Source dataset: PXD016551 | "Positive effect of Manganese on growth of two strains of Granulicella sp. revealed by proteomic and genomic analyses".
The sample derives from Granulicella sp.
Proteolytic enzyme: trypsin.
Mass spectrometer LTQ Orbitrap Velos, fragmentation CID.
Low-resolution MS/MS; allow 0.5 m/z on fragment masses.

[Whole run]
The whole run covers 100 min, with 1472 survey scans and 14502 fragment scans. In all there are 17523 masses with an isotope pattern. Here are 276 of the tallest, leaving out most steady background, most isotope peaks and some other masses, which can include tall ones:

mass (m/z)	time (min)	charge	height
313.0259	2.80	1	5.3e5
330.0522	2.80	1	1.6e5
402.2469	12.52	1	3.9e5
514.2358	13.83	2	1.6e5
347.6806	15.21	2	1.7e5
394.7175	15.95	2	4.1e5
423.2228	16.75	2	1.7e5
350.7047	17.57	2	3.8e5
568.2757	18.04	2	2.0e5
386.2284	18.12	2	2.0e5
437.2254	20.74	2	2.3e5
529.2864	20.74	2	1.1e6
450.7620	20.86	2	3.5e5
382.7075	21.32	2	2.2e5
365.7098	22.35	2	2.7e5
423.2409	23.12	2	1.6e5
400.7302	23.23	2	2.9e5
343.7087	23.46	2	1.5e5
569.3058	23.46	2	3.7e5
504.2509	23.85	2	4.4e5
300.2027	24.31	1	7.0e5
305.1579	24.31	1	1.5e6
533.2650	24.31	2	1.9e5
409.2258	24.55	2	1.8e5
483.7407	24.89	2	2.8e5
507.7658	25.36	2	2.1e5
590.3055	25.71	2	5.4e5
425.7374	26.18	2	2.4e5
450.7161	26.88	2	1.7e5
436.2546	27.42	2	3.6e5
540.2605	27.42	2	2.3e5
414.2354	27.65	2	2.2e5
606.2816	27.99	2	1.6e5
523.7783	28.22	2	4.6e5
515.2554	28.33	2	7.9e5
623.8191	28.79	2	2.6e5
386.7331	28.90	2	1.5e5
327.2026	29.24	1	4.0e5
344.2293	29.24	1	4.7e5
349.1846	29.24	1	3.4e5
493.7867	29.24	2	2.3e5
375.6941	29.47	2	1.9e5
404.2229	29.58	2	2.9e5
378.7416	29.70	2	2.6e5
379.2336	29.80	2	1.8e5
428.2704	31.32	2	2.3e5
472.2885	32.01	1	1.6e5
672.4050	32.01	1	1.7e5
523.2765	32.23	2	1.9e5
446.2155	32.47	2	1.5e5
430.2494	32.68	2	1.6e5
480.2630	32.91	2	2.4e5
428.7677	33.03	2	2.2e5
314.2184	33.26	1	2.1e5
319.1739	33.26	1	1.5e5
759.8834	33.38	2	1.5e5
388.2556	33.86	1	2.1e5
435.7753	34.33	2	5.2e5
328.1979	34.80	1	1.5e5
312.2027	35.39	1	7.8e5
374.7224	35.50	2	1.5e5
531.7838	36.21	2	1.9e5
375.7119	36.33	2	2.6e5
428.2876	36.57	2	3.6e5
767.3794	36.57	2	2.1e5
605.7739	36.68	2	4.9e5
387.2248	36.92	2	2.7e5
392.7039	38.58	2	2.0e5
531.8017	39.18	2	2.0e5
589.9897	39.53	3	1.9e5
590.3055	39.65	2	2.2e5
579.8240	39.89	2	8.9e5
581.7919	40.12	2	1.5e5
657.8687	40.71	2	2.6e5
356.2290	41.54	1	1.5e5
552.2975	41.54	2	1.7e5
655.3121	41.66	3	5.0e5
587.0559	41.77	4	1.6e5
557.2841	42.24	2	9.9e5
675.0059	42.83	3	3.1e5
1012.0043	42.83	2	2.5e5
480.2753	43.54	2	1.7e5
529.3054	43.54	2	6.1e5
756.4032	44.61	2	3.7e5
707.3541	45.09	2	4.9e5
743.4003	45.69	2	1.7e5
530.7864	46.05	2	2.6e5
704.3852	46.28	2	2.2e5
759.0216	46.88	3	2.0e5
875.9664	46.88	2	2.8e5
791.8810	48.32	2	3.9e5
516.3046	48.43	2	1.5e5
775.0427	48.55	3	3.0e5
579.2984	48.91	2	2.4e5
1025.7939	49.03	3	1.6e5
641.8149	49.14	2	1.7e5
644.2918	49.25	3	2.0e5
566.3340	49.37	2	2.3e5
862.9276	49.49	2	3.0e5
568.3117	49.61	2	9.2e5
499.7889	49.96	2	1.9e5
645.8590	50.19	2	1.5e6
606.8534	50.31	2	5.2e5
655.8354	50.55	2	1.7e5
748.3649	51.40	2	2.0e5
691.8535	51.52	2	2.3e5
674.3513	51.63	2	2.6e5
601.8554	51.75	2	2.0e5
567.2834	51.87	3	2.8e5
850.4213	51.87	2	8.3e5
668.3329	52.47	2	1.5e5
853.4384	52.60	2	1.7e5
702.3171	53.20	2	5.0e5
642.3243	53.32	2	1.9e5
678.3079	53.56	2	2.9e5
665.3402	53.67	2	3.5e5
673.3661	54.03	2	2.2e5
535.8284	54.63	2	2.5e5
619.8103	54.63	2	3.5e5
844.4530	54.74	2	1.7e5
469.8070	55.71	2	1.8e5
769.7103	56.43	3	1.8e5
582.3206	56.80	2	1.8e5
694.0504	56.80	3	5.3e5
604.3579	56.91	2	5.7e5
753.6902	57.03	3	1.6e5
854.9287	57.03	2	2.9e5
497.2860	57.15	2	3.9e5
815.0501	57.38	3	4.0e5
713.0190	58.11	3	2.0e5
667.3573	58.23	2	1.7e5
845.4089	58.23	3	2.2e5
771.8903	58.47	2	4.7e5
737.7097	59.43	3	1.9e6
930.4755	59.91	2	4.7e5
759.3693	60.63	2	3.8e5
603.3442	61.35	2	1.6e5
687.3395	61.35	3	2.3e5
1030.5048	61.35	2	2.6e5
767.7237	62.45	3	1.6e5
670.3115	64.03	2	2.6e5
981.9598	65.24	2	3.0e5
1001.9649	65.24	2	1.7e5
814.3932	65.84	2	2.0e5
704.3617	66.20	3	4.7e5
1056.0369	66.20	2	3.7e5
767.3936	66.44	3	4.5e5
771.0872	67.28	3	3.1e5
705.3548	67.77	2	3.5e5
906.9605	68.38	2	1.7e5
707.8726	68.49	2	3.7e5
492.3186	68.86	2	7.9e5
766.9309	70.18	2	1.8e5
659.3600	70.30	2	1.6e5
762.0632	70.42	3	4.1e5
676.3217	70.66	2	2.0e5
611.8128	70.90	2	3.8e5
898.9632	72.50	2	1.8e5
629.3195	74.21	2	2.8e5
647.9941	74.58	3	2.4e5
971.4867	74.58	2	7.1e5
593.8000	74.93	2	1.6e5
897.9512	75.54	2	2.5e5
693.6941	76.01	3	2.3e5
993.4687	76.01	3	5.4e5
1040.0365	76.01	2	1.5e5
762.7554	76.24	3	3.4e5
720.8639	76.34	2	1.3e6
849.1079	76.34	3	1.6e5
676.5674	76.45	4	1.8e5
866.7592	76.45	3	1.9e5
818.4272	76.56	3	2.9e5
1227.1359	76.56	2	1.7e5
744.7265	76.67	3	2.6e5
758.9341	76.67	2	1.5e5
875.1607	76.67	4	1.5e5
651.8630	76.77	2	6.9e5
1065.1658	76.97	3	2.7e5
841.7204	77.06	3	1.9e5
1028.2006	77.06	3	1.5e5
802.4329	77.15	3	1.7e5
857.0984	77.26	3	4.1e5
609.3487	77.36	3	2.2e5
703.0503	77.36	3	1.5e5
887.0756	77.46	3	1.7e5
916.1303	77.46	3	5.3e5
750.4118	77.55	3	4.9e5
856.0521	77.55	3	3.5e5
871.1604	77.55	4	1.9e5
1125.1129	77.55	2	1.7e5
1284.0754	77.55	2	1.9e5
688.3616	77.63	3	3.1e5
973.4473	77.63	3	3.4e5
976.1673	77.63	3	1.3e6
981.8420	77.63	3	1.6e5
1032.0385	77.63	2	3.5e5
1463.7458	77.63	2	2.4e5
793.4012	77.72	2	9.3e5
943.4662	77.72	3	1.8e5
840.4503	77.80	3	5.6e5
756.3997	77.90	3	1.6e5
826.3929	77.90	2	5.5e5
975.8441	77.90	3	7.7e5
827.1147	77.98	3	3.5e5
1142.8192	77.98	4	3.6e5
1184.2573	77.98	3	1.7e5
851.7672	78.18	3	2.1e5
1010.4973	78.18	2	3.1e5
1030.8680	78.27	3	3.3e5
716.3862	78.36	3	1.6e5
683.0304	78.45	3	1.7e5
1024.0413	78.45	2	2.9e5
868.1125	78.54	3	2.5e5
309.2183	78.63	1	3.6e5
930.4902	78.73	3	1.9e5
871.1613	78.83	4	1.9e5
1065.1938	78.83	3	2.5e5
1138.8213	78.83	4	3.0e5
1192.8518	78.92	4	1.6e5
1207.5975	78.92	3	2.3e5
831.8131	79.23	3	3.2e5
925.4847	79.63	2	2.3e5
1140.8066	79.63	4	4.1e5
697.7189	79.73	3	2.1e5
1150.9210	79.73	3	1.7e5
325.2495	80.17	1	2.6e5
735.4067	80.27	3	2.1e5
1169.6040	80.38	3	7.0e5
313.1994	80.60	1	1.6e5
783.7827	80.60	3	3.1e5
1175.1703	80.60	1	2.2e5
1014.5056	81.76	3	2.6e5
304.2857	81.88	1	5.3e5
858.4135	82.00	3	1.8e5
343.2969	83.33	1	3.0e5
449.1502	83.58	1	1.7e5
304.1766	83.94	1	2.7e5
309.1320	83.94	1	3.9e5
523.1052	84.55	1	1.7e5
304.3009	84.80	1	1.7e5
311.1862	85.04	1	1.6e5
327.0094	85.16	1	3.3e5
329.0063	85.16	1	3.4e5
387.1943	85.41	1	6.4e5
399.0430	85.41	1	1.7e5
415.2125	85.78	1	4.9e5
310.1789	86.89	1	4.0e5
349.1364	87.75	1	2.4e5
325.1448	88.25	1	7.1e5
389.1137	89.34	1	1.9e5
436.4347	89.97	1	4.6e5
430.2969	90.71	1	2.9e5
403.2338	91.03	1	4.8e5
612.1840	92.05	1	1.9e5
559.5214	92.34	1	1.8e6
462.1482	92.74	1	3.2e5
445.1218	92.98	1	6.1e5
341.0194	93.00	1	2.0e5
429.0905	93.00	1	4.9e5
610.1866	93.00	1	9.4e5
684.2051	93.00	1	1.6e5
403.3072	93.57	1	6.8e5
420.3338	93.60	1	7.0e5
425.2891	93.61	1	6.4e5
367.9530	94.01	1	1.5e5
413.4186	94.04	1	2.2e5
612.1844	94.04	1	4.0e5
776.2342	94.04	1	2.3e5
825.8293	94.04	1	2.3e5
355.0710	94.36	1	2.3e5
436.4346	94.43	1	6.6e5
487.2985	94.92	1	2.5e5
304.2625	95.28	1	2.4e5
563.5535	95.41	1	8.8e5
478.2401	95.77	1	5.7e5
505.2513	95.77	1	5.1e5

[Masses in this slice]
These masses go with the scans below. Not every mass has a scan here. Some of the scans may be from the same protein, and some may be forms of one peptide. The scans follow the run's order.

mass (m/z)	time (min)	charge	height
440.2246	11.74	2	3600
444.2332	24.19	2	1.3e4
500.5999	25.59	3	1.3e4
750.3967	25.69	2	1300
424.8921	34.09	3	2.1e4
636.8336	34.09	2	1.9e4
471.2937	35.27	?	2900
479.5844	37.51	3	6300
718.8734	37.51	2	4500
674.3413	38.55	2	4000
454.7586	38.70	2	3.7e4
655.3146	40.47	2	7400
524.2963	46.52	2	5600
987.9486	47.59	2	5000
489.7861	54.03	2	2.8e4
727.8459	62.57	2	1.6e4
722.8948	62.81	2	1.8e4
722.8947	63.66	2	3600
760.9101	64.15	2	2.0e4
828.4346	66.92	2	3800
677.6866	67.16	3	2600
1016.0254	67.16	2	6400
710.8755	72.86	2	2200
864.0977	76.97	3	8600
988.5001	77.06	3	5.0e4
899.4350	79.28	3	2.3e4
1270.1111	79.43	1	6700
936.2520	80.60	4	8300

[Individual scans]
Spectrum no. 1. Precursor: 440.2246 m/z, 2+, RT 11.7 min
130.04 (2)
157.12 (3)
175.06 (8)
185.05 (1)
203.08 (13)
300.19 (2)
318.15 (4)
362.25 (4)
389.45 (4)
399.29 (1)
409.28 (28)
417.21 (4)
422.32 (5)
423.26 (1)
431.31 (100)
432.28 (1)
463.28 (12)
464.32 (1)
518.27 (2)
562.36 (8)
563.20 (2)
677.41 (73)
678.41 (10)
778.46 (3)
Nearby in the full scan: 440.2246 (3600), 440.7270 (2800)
Candidates:
* TTDVTGSAK, 99%
Protein: Elongation factor Tu (tuf, A0A7W7ZAR6, Granulicella aggregans)
Explained peaks: 362.25 = y4, 463.28 = y5, 562.36 = y6, 677.41 = y7, 778.46 = y8, 203.08 = b2, 318.15 = b3, 417.21 = b4, 518.27 = b5, 300.19 = b3-H2O, 175.06 = a2, 431.31 = parent-H2O^2, 464.32 = y5 isotope, 563.20 = y6 isotope, 678.41 = y7 isotope

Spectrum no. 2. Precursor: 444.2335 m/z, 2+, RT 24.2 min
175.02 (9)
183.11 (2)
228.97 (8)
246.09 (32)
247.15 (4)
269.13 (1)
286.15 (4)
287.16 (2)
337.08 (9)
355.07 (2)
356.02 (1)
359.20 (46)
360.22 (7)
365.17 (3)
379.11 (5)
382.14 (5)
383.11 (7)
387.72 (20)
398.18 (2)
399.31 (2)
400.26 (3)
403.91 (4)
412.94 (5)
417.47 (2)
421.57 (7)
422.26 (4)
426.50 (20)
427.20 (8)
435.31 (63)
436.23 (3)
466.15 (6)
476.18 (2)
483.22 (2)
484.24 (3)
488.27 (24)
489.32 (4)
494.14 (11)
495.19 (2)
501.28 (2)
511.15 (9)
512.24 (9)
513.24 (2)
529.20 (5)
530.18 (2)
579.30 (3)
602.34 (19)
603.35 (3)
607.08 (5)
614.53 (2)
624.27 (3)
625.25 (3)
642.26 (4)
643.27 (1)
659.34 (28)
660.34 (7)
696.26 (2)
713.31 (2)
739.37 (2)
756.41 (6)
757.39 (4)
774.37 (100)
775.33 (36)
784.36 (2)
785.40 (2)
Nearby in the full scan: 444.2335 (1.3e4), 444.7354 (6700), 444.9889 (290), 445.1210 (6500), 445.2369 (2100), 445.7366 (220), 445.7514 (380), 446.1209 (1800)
Candidates:
* LN(deam)GNEIAR, 99%
Protein: Small ribosomal subunit protein uS3 (rpsC, A0A7W8E2E5, Granulicella aggregans)
Explained peaks: 175.02 = y1, 246.09 = y2, 359.20 = y3, 488.27 = y4, 602.34 = y5, 659.34 = y6, 774.37 = y7, 387.72 = y7^2, 228.97 = b2, 286.15 = b3, 400.26 = b4, 529.20 = b5, 713.31 = b7, 756.41 = y7-H2O, 382.14 = b4-H2O, 383.11 = b4-NH3, 511.15 = b5-H2O, 624.27 = b6-H2O, 625.25 = b6-NH3, 435.31 = parent-H2O^2, 360.22 = y3 isotope, 489.32 = y4 isotope, 530.18 = b5 isotope, 603.35 = y5 isotope, 660.34 = y6 isotope, 775.33 = y7 isotope

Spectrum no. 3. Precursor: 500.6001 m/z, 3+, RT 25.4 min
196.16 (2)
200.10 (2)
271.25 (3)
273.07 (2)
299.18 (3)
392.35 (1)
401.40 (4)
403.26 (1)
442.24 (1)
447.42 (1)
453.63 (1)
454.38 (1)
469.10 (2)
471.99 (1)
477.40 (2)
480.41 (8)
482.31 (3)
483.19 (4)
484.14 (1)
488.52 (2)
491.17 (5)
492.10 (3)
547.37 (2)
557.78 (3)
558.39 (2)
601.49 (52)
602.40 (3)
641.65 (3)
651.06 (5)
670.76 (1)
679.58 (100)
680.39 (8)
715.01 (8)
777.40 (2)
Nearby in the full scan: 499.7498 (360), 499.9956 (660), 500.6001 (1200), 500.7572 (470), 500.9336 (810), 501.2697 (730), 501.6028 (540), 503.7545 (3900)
Candidates:
* AAGVSSVEVERPGNK, 90%
Protein: Small ribosomal subunit protein uS3 (rpsC, A0A7W8E2E5, Granulicella aggregans)
Explained peaks: 557.78 = y10^2, 601.49 = y11^2, 651.06 = y12^2, 679.58 = y13^2, 715.01 = y14^2, 299.18 = b4, 271.25 = a4

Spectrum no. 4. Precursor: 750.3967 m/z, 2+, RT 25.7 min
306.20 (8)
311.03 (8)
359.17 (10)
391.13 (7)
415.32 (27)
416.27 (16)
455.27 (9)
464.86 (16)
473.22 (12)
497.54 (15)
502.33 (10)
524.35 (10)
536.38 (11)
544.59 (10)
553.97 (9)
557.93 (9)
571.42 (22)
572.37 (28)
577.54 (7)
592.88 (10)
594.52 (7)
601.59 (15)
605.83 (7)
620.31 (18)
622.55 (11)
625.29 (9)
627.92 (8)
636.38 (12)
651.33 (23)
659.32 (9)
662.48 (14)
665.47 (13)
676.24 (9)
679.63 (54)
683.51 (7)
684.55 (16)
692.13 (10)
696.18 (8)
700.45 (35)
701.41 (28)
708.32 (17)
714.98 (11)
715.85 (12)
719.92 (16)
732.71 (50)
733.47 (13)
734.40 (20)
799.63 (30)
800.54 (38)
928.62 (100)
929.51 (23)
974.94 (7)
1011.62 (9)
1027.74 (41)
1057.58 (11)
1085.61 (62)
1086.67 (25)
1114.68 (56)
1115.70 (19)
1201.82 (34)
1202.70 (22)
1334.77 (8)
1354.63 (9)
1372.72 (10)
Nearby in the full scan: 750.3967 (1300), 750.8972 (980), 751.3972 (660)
Same neutral mass as scan 3, at another charge and at about the same time. Shared peaks include that scan's y10^2, y11^2, y13^2 and y14^2.
Candidates:
* AAGVSSVEVERPGNK, 99%
Protein: Small ribosomal subunit protein uS3 (rpsC, A0A7W8E2E5, Granulicella aggregans)
Explained peaks: 415.32 = y4, 571.42 = y5, 700.45 = y6, 799.63 = y7, 928.62 = y8, 464.86 = y8^2, 1027.74 = y9, 1114.68 = y10, 557.93 = y10^2, 1201.82 = y11, 601.59 = y11^2, 679.63 = y13^2, 714.98 = y14^2, 473.22 = b6, 572.37 = b7, 800.54 = b9, 1085.61 = b11, 455.27 = b6-H2O, 1086.67 = b11 isotope, 1115.70 = y10 isotope, 1202.70 = y11 isotope

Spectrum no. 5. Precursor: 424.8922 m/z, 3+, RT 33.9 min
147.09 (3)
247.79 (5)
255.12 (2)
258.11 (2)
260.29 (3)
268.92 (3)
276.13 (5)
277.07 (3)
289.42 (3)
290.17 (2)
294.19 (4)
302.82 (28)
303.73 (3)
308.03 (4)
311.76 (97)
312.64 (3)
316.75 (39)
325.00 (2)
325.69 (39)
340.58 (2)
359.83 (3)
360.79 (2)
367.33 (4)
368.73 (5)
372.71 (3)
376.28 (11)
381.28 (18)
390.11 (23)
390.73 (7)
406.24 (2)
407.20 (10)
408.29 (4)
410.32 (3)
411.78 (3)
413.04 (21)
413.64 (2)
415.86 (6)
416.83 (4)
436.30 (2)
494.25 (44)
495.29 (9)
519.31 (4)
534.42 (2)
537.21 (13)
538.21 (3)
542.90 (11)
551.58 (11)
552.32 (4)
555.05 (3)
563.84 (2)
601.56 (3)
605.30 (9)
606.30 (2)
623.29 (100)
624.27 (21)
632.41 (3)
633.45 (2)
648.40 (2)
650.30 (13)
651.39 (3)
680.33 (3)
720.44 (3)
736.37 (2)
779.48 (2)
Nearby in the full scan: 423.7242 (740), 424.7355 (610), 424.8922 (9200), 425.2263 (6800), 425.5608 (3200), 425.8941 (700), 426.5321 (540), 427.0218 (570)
Candidates:
* AVHQTLEAFEK, 99%
Protein: Myo-inositol-1-phosphate synthase (HDF16_002698, A0A7W8E3W0, Granulicella aggregans)
Explained peaks: 147.09 = y1, 276.13 = y2, 494.25 = y4, 623.29 = y5, 736.37 = y6, 368.73 = y6^2, 551.58 = y9^2, 436.30 = b4, 537.21 = b5, 650.30 = b6, 325.69 = b6^2, 390.11 = b7^2, 563.84 = b10^2, 605.30 = y5-H2O, 542.90 = y9-H2O^2, 316.75 = b6-H2O^2, 381.28 = b7-H2O^2, 495.29 = y4 isotope, 538.21 = b5 isotope, 624.27 = y5 isotope, 651.39 = b6 isotope

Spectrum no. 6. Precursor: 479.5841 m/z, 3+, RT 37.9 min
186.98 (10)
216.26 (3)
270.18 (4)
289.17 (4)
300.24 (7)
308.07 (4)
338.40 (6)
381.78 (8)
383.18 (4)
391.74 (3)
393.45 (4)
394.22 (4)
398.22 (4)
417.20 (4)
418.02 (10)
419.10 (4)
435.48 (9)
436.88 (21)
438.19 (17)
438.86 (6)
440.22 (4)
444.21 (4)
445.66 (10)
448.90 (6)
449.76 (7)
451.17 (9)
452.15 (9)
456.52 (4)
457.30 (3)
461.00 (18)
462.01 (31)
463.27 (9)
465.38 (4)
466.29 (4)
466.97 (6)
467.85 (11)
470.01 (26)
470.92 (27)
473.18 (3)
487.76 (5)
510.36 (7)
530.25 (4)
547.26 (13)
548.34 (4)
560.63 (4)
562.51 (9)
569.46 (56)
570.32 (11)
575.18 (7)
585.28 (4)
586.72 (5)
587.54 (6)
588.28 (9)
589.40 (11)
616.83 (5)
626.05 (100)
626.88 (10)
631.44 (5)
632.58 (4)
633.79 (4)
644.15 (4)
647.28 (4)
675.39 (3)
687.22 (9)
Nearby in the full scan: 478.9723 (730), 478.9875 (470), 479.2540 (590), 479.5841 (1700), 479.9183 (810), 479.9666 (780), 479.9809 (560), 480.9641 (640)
Candidates:
* GEIYVLSKEEGGR, 99%
Protein: Elongation factor Tu (tuf, A0A7W7ZAR6, Granulicella aggregans)
Explained peaks: 289.17 = y3, 547.26 = y5, 438.19 = y8^2, 569.46 = y10^2, 626.05 = y11^2, 186.98 = b2, 300.24 = b3, 463.27 = b4, 445.66 = b8^2, 436.88 = b8-H2O^2, 381.78 = y7^2 or b7^2, 418.02 = y4 or y11^3, 548.34 = y5 isotope

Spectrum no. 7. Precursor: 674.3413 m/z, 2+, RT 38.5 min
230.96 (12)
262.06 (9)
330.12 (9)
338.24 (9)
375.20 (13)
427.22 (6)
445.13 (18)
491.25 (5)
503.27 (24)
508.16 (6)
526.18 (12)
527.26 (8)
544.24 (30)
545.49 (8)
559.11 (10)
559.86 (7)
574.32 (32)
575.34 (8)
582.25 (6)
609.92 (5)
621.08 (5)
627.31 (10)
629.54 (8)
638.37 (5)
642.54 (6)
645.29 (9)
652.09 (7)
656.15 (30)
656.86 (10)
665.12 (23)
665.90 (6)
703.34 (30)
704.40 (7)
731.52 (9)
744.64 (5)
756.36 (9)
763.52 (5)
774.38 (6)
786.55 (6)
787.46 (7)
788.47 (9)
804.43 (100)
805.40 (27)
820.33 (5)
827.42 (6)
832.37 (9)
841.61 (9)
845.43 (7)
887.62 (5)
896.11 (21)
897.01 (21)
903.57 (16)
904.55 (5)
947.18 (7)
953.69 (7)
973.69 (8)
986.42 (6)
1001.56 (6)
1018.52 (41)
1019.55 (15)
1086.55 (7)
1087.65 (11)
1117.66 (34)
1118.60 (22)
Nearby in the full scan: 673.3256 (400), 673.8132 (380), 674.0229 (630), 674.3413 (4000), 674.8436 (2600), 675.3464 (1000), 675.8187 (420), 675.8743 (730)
Candidates:
* TEVDVTEAQLSR, 99%
Protein: Soluble pyridine nucleotide transhydrogenase (HDF16_003075, A0A7W7ZFH2, Granulicella aggregans)
Explained peaks: 262.06 = y2, 375.20 = y3, 503.27 = y4, 574.32 = y5, 703.34 = y6, 804.43 = y7, 903.57 = y8, 1018.52 = y9, 1117.66 = y10, 230.96 = b2, 330.12 = b3, 445.13 = b4, 544.24 = b5, 645.29 = b6, 774.38 = b7, 845.43 = b8, 1086.55 = b10, 787.46 = y7-NH3, 1001.56 = y9-NH3, 427.22 = b4-H2O, 526.18 = b5-H2O, 627.31 = b6-H2O, 756.36 = b7-H2O, 827.42 = b8-H2O, 665.12 = parent-H2O^2, 575.34 = y5 isotope, 704.40 = y6 isotope, 805.40 = y7 isotope, 904.55 = y8 isotope, 1019.55 = y9 isotope, 1118.60 = y10 isotope

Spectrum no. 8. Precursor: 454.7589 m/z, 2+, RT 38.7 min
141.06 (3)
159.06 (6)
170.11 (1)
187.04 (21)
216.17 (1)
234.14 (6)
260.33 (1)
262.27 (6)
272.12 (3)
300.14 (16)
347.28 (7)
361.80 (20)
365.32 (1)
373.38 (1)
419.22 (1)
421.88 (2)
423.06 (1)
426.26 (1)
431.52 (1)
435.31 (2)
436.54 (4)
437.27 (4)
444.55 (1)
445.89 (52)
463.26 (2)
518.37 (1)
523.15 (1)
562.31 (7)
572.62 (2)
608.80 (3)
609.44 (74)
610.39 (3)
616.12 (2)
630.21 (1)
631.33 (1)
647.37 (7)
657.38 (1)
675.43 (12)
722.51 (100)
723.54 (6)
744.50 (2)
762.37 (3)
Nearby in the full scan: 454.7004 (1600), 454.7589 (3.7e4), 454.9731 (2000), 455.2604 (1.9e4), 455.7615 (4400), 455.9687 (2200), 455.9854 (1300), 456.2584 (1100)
Relative to scan 6, this peptide measures about 528.23 Da lighter. The peaks in common include scan 6's b2, b3 and b4. Moved by the same mass, divided by the ion's charge: scan 6's y11^2 to 361.80 (y6^2 here).
Candidates:
* GEIYVLSK, 99%
Protein: Elongation factor Tu (tuf, A0A7W7ZAR6, Granulicella aggregans)
Explained peaks: 234.14 = y2, 347.28 = y3, 609.44 = y5, 722.51 = y6, 361.80 = y6^2, 187.04 = b2, 300.14 = b3, 463.26 = b4, 562.31 = b5, 675.43 = b6, 762.37 = b7, 744.50 = b7-H2O, 159.06 = a2, 272.12 = a3, 647.37 = a6, 445.89 = parent-H2O^2, 610.39 = y5 isotope, 723.54 = y6 isotope

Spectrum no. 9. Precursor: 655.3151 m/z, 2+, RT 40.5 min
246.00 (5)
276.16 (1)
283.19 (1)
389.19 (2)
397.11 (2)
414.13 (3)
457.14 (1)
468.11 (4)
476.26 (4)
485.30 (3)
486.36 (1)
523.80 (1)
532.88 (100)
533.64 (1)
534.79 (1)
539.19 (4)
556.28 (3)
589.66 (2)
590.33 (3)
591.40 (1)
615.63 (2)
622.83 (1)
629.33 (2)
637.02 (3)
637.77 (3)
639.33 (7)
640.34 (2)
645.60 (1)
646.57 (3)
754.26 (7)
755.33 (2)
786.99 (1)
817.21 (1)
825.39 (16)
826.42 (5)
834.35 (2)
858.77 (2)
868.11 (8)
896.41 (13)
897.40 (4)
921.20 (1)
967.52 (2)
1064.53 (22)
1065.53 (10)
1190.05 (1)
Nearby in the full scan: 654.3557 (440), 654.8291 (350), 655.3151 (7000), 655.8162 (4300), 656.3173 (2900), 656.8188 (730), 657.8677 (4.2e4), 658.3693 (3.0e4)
Candidates:
* MNPAAADYSLTR, 99%
Protein: Lon protease (lon, A0A4V1L5U8, Granulicella sibirica)
Explained peaks: 276.16 = y2, 389.19 = y3, 476.26 = y4, 639.33 = y5, 754.26 = y6, 825.39 = y7, 896.41 = y8, 1064.53 = y10, 532.88 = y10^2, 589.66 = y11^2, 246.00 = b2, 414.13 = b4, 485.30 = b5, 556.28 = b6, 834.35 = b8, 397.11 = b4-NH3, 468.11 = b5-NH3, 539.19 = b6-NH3, 486.36 = b5 isotope, 640.34 = y5 isotope, 755.33 = y6 isotope, 826.42 = y7 isotope, 897.40 = y8 isotope, 1065.53 = y10 isotope

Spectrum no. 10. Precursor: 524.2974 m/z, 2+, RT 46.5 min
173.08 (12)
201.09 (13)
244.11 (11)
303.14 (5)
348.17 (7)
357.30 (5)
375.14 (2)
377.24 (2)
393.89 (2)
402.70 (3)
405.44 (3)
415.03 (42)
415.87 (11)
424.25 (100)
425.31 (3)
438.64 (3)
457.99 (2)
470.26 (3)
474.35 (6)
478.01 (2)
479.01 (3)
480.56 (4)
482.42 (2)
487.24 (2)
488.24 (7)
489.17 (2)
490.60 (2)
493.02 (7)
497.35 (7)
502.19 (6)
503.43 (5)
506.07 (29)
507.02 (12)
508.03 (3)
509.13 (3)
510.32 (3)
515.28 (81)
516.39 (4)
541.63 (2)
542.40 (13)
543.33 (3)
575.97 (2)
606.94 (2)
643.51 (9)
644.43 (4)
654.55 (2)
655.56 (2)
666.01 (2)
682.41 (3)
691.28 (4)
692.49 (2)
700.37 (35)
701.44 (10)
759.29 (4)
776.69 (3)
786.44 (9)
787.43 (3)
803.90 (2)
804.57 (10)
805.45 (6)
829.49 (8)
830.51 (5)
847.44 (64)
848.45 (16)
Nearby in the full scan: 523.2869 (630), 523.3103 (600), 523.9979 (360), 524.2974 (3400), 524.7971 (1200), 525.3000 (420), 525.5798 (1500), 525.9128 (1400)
Candidates:
* SLFGTGQLPK, 98%
Protein: Serine--tRNA ligase (serS, A0A7W7ZD35, Granulicella aggregans)
Explained peaks: 244.11 = y2, 357.30 = y3, 542.40 = y5, 643.51 = y6, 700.37 = y7, 847.44 = y8, 424.25 = y8^2, 201.09 = b2, 348.17 = b3, 691.28 = b7, 804.57 = b8, 682.41 = y7-H2O, 829.49 = y8-H2O, 488.24 = b5-H2O, 786.44 = b8-H2O, 173.08 = a2, 377.24 = a4, 515.28 = parent-H2O^2, 489.17 = b5-H2O isotope, 543.33 = y5 isotope, 644.43 = y6 isotope, 701.44 = y7 isotope, 805.45 = b8 isotope, 848.45 = y8 isotope

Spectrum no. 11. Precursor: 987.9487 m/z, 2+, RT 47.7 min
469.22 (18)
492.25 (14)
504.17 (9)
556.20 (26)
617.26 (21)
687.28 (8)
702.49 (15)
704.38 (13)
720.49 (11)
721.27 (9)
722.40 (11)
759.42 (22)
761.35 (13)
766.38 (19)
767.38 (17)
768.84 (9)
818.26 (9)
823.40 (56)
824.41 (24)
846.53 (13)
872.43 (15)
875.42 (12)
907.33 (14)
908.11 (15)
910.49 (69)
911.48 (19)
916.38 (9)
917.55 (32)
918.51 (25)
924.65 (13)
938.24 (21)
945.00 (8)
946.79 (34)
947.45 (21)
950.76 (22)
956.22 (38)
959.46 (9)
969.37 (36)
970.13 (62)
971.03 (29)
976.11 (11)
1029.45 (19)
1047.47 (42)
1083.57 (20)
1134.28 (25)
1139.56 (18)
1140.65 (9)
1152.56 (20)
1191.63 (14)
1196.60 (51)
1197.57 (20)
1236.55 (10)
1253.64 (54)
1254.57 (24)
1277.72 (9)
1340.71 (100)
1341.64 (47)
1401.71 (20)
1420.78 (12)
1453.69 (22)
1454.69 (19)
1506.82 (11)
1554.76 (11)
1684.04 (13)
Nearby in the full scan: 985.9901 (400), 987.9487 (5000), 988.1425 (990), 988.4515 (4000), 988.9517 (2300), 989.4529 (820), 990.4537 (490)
Candidates:
* GSM(ox)ETLSGGGTASGPLSFM(ox)R, 99%
Protein: Vitamin B12-dependent ribonucleotide reductase (HDF16_000076, A0A7W7Z918, Granulicella aggregans)
Explained peaks: 469.22 = y3, 556.20 = y4, 766.38 = y6, 823.40 = y7, 910.49 = y8, 1139.56 = y11, 1196.60 = y12, 1253.64 = y13, 1340.71 = y14, 1453.69 = y15, 1554.76 = y16, 959.46 = y19^2, 722.40 = b7, 1152.56 = b13, 1506.82 = b17, 504.17 = b5-H2O, 617.26 = b6-H2O, 704.38 = b7-H2O, 761.35 = b8-H2O, 875.42 = b10-H2O, 1047.47 = b12-H2O, 1191.63 = b14-H2O, 1401.71 = b16-H2O, 824.41 = y7 isotope, 911.48 = y8 isotope, 1140.65 = y11 isotope, 1197.57 = y12 isotope, 1254.57 = y13 isotope, 1341.64 = y14 isotope, 1454.69 = y15 isotope

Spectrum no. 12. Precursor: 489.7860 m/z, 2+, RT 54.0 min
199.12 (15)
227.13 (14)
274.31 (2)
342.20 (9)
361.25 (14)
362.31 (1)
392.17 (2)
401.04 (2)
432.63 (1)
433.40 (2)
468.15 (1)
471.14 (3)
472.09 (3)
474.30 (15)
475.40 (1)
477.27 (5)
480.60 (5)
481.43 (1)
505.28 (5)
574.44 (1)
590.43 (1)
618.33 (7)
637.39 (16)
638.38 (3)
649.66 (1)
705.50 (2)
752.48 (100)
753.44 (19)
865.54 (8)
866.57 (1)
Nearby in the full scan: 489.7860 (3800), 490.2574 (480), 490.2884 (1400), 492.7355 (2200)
Candidates:
* ILDYLSVR, 99%
Protein: Lon protease (lon, A0A4V1L5U8, Granulicella sibirica)
Explained peaks: 361.25 = y3, 474.30 = y4, 637.39 = y5, 752.48 = y6, 865.54 = y7, 227.13 = b2, 342.20 = b3, 505.28 = b4, 618.33 = b5, 199.12 = a2, 477.27 = a4, 362.31 = y3 isotope, 475.40 = y4 isotope, 638.38 = y5 isotope, 753.44 = y6 isotope, 866.57 = y7 isotope

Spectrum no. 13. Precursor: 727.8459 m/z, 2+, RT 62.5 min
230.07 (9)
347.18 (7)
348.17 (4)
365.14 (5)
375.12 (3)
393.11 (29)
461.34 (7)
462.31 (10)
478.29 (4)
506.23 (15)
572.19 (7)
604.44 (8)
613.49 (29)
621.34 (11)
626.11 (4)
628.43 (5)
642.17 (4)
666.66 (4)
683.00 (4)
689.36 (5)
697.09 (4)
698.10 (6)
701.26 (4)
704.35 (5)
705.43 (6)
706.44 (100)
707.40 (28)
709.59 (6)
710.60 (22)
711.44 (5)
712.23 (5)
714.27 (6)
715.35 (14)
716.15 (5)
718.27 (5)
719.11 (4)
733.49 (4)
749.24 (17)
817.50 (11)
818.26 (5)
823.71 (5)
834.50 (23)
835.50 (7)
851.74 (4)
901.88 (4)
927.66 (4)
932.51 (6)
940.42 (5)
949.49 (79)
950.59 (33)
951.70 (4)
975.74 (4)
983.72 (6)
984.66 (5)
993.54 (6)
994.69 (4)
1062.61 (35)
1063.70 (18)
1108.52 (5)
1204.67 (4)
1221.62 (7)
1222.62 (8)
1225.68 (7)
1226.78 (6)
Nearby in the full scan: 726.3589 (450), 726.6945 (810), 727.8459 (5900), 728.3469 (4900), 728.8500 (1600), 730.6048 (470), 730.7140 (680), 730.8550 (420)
Candidates:
* DNYLDQPFDLSK, 99%
Protein: Lon protease (lon, A0A4V1L5U8, Granulicella sibirica)
Explained peaks: 347.18 = y3, 462.31 = y4, 706.44 = y6, 834.50 = y7, 949.49 = y8, 1062.61 = y9, 1225.68 = y10, 613.49 = y10^2, 230.07 = b2, 393.11 = b3, 506.23 = b4, 621.34 = b5, 749.24 = b6, 993.54 = b8, 1108.52 = b9, 1221.62 = b10, 689.36 = y6-NH3, 817.50 = y7-NH3, 932.51 = y8-NH3, 375.12 = b3-H2O, 365.14 = a3, 478.29 = a4, 707.40 = y6 isotope, 835.50 = y7 isotope, 950.59 = y8 isotope, 994.69 = b8 isotope, 1063.70 = y9 isotope, 1226.78 = y10 isotope

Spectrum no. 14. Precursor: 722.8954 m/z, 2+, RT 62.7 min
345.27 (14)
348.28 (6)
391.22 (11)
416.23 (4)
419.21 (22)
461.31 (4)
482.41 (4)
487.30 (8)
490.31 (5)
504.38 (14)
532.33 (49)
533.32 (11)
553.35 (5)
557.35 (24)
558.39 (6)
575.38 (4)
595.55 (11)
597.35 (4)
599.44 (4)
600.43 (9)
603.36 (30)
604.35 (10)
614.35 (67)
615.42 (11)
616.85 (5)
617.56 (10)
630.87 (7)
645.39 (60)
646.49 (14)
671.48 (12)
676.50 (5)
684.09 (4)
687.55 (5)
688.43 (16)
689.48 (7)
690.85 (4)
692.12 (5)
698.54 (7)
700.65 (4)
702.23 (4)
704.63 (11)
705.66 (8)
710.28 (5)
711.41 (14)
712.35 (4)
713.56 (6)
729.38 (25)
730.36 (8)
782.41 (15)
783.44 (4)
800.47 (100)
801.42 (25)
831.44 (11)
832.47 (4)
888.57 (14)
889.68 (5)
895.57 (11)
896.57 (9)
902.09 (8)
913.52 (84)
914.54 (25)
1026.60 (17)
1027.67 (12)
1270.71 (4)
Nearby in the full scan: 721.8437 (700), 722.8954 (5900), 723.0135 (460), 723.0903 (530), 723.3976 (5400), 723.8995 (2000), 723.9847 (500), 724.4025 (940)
Candidates:
* ALAYILAN(deam)GPDGLR, 99%
Protein: Probable glycine dehydrogenase (decarboxylating) subunit 2 (gcvPB, A0A4Q0T7H5, Granulicella sibirica)
Explained peaks: 345.27 = y3, 557.35 = y5, 614.35 = y6, 729.38 = y7, 800.47 = y8, 913.52 = y9, 1026.60 = y10, 595.55 = y11^2, 630.87 = y12^2, 687.55 = y13^2, 419.21 = b4, 532.33 = b5, 645.39 = b6, 831.44 = b8, 888.57 = b9, 1270.71 = b13, 597.35 = y6-NH3, 711.41 = y7-H2O, 782.41 = y8-H2O, 895.57 = y9-H2O, 698.54 = b7-H2O, 391.22 = a4, 504.38 = a5, 688.43 = a7, 533.32 = b5 isotope, 558.39 = y5 isotope, 615.42 = y6 isotope, 646.49 = b6 isotope, 730.36 = y7 isotope, 801.42 = y8 isotope, 832.47 = b8 isotope, 889.68 = b9 isotope, 914.54 = y9 isotope, 1027.67 = y10 isotope

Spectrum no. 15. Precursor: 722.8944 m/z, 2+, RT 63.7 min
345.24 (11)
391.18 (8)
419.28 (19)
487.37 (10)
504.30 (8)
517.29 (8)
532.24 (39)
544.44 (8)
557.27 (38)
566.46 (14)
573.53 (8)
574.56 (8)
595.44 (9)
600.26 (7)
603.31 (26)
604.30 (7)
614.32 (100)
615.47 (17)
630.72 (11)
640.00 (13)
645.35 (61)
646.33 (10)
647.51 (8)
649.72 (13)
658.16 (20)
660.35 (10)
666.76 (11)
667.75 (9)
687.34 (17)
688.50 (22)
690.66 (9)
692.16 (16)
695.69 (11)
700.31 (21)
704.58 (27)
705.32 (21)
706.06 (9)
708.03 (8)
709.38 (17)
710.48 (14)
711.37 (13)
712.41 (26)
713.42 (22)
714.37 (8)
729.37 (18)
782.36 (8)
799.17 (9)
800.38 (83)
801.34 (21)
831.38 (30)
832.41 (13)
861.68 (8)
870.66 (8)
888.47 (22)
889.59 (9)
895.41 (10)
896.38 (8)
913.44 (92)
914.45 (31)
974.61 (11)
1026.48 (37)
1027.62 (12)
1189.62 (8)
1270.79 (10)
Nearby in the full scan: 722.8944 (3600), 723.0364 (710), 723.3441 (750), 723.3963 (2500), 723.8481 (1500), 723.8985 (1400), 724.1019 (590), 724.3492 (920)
Same precursor as scan 14. Recurring here: scan 14's y6, y7, y8, y9, y10, y11^2, y12^2 and y13^2.
Candidates:
* ALAYILAN(deam)GPDGLR, 99%
Protein: Probable glycine dehydrogenase (decarboxylating) subunit 2 (gcvPB, A0A4Q0T7H5, Granulicella sibirica)
Explained peaks: 345.24 = y3, 557.27 = y5, 614.32 = y6, 729.37 = y7, 800.38 = y8, 913.44 = y9, 1026.48 = y10, 1189.62 = y11, 595.44 = y11^2, 630.72 = y12^2, 687.34 = y13^2, 419.28 = b4, 532.24 = b5, 645.35 = b6, 831.38 = b8, 888.47 = b9, 782.36 = y8-H2O, 895.41 = y9-H2O, 391.18 = a4, 504.30 = a5, 615.47 = y6 isotope, 646.33 = b6 isotope, 801.34 = y8 isotope, 832.41 = b8 isotope, 889.59 = b9 isotope, 914.45 = y9 isotope, 1027.62 = y10 isotope

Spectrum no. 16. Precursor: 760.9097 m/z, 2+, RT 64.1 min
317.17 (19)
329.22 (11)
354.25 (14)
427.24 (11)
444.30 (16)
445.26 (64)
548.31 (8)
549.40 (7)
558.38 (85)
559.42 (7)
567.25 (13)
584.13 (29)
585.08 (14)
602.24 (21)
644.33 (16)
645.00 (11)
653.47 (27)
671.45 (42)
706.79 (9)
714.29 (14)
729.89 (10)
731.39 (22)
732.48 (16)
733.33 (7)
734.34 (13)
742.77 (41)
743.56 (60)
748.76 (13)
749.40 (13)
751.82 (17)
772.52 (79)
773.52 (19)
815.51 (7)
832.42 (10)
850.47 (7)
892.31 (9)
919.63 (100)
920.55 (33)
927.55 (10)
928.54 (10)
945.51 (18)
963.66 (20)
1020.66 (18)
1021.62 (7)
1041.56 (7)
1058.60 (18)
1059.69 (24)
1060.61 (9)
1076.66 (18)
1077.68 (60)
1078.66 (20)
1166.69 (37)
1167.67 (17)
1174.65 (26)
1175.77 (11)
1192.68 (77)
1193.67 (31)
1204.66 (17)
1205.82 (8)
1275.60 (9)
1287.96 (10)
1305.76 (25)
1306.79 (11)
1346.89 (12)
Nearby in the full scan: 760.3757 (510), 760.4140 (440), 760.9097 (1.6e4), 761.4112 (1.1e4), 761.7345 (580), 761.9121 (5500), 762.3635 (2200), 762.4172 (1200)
Candidates: no confident match

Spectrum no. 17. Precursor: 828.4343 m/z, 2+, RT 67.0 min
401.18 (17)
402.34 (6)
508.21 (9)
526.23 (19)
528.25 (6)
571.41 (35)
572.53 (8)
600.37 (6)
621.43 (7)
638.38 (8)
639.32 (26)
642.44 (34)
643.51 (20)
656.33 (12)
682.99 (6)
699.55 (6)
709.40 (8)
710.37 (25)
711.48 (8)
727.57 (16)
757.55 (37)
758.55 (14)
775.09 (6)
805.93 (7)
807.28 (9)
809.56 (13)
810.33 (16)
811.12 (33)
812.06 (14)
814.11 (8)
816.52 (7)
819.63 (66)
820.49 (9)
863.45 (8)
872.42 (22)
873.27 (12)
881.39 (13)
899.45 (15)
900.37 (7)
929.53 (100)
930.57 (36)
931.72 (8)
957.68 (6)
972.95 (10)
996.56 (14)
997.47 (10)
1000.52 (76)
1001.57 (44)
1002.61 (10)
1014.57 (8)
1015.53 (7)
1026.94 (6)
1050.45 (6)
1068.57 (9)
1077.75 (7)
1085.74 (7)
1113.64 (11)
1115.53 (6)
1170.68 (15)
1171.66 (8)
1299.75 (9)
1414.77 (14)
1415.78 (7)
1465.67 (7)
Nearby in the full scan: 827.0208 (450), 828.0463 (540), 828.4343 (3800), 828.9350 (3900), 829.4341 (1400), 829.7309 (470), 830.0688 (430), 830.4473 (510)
Candidates:
* QLDEGLAGDN(deam)AGLLLR, 99%
Protein: Elongation factor Tu (tuf, A0A7W7ZAR6, Granulicella aggregans)
Explained peaks: 401.18 = y3, 571.41 = y5, 642.44 = y6, 757.55 = y7, 872.42 = y8, 929.53 = y9, 1000.52 = y10, 1113.64 = y11, 1170.68 = y12, 1299.75 = y13, 1414.77 = y14, 656.33 = b6, 727.57 = b7, 899.45 = b9, 1014.57 = b10, 526.23 = b5-NH3, 638.38 = b6-H2O, 639.32 = b6-NH3, 709.40 = b7-H2O, 710.37 = b7-NH3, 881.39 = b9-H2O, 1068.57 = b11-NH3, 819.63 = parent-H2O^2, 402.34 = y3 isotope, 572.53 = y5 isotope, 711.48 = b7-NH3 isotope, 758.55 = y7 isotope, 873.27 = y8 isotope, 900.37 = b9 isotope, 930.57 = y9 isotope, 1001.57 = y10 isotope, 1015.53 = b10 isotope, 1171.66 = y12 isotope, 1415.78 = y14 isotope

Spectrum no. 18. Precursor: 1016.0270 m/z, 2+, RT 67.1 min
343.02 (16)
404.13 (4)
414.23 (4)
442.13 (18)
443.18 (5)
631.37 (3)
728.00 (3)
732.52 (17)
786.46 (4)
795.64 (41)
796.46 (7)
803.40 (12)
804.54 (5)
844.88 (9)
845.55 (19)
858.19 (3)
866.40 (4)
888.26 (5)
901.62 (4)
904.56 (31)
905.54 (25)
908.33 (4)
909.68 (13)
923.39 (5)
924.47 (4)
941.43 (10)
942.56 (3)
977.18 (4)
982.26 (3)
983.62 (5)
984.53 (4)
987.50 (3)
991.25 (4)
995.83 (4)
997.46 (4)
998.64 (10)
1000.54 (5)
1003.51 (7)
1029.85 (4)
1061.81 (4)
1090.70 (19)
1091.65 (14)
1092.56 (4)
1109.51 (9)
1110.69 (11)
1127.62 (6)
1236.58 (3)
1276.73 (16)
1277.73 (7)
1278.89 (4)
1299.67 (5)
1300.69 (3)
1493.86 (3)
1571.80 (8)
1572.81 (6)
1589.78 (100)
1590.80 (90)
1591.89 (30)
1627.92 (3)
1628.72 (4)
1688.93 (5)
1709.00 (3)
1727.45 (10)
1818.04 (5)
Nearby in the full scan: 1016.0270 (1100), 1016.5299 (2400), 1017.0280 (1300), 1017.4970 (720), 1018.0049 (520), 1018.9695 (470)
Candidates: unknown

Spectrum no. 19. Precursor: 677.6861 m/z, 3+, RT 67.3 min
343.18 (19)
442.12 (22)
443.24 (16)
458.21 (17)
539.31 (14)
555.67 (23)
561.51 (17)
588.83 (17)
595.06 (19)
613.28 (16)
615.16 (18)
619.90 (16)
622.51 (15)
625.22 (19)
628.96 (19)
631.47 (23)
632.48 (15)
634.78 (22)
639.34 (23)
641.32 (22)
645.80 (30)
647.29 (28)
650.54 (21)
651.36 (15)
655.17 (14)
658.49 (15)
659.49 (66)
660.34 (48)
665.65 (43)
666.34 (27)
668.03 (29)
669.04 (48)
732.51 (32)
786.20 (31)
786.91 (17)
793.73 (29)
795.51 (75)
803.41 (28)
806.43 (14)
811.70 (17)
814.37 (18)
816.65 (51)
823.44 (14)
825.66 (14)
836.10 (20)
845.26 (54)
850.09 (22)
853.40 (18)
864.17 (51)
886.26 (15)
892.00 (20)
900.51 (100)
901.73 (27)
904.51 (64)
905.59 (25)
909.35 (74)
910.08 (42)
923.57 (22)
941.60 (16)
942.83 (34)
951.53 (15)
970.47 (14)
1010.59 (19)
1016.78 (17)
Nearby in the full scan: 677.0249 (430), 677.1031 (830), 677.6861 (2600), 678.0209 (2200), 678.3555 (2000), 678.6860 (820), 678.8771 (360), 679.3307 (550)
Candidates: unknown

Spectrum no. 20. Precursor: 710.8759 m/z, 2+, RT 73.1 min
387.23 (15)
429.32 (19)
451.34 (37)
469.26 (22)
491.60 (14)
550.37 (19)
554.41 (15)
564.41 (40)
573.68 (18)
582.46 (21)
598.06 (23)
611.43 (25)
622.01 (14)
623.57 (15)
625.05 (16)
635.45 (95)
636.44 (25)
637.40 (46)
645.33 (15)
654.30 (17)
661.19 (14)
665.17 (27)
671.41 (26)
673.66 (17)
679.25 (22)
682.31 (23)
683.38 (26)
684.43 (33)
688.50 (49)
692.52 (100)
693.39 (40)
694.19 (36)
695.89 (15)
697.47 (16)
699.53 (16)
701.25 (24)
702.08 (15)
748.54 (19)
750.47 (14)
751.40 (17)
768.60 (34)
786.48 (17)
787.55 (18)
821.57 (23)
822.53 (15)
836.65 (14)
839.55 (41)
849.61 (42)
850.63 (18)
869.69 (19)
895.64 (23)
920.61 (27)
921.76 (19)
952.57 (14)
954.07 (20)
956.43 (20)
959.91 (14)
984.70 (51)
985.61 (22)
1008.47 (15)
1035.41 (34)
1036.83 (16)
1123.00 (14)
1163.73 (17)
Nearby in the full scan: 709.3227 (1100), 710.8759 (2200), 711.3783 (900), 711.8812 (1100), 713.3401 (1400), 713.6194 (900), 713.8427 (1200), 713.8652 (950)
Candidates:
* GSLQDATIALFER, 95%
Protein: ATP phosphoribosyltransferase (hisG, A0A7W7ZB18, Granulicella aggregans)
Explained peaks: 451.34 = y3, 564.41 = y4, 635.45 = y5, 748.54 = y6, 849.61 = y7, 920.61 = y8, 1163.73 = y10, 582.46 = y10^2, 786.48 = b8, 554.41 = b6-H2O, 839.55 = b9-H2O, 952.57 = b10-H2O, 636.44 = y5 isotope, 850.63 = y7 isotope, 921.76 = y8 isotope

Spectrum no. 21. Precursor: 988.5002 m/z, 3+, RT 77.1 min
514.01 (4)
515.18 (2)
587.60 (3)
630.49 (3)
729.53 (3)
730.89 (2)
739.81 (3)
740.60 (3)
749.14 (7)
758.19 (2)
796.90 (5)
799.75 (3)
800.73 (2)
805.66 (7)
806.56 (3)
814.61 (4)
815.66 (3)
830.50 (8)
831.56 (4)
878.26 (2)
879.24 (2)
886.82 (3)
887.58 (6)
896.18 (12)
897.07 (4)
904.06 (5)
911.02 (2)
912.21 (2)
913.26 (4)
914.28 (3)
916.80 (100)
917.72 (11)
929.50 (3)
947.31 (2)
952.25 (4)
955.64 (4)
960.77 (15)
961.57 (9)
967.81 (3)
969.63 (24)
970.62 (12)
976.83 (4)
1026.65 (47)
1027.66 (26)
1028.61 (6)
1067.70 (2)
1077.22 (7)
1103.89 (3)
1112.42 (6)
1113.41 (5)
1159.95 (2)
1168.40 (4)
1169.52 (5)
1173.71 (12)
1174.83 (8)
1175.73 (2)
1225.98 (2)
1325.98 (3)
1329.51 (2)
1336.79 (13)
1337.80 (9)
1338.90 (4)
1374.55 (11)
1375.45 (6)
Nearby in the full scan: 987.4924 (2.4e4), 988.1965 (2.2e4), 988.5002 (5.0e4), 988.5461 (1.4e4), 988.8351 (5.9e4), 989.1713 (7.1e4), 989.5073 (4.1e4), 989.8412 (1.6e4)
Candidates: not identified

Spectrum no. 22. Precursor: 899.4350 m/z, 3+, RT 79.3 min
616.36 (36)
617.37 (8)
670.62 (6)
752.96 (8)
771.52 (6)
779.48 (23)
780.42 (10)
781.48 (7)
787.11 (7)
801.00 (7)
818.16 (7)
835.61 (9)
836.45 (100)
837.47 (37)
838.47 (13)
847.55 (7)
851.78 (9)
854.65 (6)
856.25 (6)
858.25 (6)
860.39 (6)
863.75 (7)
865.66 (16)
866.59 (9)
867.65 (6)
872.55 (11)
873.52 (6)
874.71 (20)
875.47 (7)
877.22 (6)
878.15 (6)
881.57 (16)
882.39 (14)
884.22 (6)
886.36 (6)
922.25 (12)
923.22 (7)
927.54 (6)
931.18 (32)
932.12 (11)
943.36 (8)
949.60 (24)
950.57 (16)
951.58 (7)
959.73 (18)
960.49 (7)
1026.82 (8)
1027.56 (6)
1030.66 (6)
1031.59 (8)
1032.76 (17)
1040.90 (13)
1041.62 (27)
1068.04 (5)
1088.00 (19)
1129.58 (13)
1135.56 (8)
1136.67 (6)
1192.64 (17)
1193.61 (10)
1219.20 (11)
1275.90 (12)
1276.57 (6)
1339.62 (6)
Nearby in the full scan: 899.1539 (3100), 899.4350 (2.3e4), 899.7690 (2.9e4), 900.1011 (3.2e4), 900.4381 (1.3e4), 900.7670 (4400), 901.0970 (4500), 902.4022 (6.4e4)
Candidates:
* GDNKEGWDNIDIFGWLGYPMQLK, 99%
Protein: Myo-inositol-1-phosphate synthase (HDF16_002698, A0A7W8E3W0, Granulicella aggregans)
Explained peaks: 616.36 = y5, 779.48 = y6, 836.45 = y7, 949.60 = y8, 1135.56 = y9, 1192.64 = y10, 1129.58 = b10, 752.96 = b13^2, 931.18 = b16^2, 959.73 = b17^2, 1040.90 = b18^2, 1219.20 = b21^2, 1275.90 = b22^2, 865.66 = b15-H2O^2, 617.37 = y5 isotope, 780.42 = y6 isotope, 837.47 = y7 isotope, 950.57 = y8 isotope, 1136.67 = y9 isotope, 1193.61 = y10 isotope

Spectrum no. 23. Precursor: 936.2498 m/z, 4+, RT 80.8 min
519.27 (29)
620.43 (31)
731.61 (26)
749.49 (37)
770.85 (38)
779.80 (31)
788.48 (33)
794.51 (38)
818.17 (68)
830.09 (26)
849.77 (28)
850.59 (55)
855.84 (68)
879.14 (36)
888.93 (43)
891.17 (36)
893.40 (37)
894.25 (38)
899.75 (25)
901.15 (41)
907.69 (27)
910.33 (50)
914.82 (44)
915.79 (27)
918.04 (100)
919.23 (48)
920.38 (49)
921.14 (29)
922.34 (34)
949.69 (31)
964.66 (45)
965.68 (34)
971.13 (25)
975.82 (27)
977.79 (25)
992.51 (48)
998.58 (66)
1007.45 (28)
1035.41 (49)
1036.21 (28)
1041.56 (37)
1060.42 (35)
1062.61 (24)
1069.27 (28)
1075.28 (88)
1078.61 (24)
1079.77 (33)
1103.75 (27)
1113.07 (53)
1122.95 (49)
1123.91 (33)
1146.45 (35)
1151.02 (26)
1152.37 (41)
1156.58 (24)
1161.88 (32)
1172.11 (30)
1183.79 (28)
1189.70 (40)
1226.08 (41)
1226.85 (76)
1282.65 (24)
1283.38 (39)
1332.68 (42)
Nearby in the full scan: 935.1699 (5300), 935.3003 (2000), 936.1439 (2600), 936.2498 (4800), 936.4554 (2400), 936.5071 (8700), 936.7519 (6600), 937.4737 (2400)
Candidates:
* NIPVKVEFSWGATEVKPPTLADAIVEVTETGSSLR isolated at M+1, 45%
* N(deam)IPVKVEFSWGATEVKPPTLADAIVEVTETGSSLR, 30%
Protein: ATP phosphoribosyltransferase (hisG, A0A7W7ZB18, Granulicella aggregans), if the peptide is right
Explained peaks under the best match: 519.27 = y5, 620.43 = y6, 749.49 = y7, 850.59 = y8, 949.69 = y9, 1078.61 = y10, 1156.58 = y22^2, 1172.11 = y33^3, 1226.08 = b23^2, 1282.65 = b24^2, 1332.68 = b25^2

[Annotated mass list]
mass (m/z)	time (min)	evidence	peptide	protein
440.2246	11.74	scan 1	TTDVTGSAK	tuf
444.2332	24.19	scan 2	LN(deam)GNEIAR	rpsC
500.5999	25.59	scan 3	AAGVSSVEVERPGNK	rpsC
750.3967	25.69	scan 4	AAGVSSVEVERPGNK	rpsC
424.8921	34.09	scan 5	AVHQTLEAFEK	Myo-inositol-1-phosphate synthase (A0A7W8E3W0)
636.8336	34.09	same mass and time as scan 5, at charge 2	AVHQTLEAFEK	Myo-inositol-1-phosphate synthase (A0A7W8E3W0)
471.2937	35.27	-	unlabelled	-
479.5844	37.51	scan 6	GEIYVLSKEEGGR	tuf
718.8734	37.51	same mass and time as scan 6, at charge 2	GEIYVLSKEEGGR	tuf
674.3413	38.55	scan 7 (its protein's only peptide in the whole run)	TEVDVTEAQLSR	Soluble pyridine nucleotide transhydrogenase (A0A7W7ZFH2) (rests on one peptide)
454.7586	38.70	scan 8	GEIYVLSK	tuf
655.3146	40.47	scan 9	MNPAAADYSLTR	lon
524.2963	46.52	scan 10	SLFGTGQLPK	serS
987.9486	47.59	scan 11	GSM(ox)ETLSGGGTASGPLSFM(ox)R	Vitamin B12-dependent ribonucleotide reductase (A0A7W7Z918)
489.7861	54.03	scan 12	ILDYLSVR	lon
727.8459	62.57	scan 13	DNYLDQPFDLSK	lon
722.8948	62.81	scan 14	ALAYILAN(deam)GPDGLR	gcvPB
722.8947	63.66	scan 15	ALAYILAN(deam)GPDGLR	gcvPB
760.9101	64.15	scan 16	unlabelled	-
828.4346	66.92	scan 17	QLDEGLAGDN(deam)AGLLLR	tuf
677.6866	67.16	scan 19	unlabelled	-
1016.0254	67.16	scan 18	unlabelled	-
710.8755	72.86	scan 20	GSLQDATIALFER	hisG
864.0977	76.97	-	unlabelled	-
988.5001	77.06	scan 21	unlabelled	-
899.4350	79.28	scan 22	GDNKEGWDNIDIFGWLGYPMQLK	Myo-inositol-1-phosphate synthase (A0A7W8E3W0)
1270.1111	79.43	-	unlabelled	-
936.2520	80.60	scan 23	NIPVKVEFSWGATEVKPPTLADAIVEVTETGSSLR isolated at M+1 (only a guess)	hisG, if the peptide is right

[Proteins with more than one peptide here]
- Scans 1, 6, 8 and 17: 4 peptides of Elongation factor Tu (tuf, A0A7W7ZAR6, Granulicella aggregans). These scans cover residues 266-281, 308-320 and 336-344 of its 395 residues.
- Scans 2, 3 and 4: 2 peptides of Small ribosomal subunit protein uS3 (rpsC, A0A7W8E2E5, Granulicella aggregans). These scans cover residues 48-62 and 156-163 of its 224 residues.
- Scans 5 and 22: 2 peptides of Myo-inositol-1-phosphate synthase (HDF16_002698, A0A7W8E3W0, Granulicella aggregans). These scans cover residues 184-194 and 335-357 of its 446 residues.
- Scans 9, 12 and 13: 3 peptides of Lon protease (lon, A0A4V1L5U8, Granulicella sibirica). These scans cover residues 296-307, 349-356 and 469-480 of its 811 residues.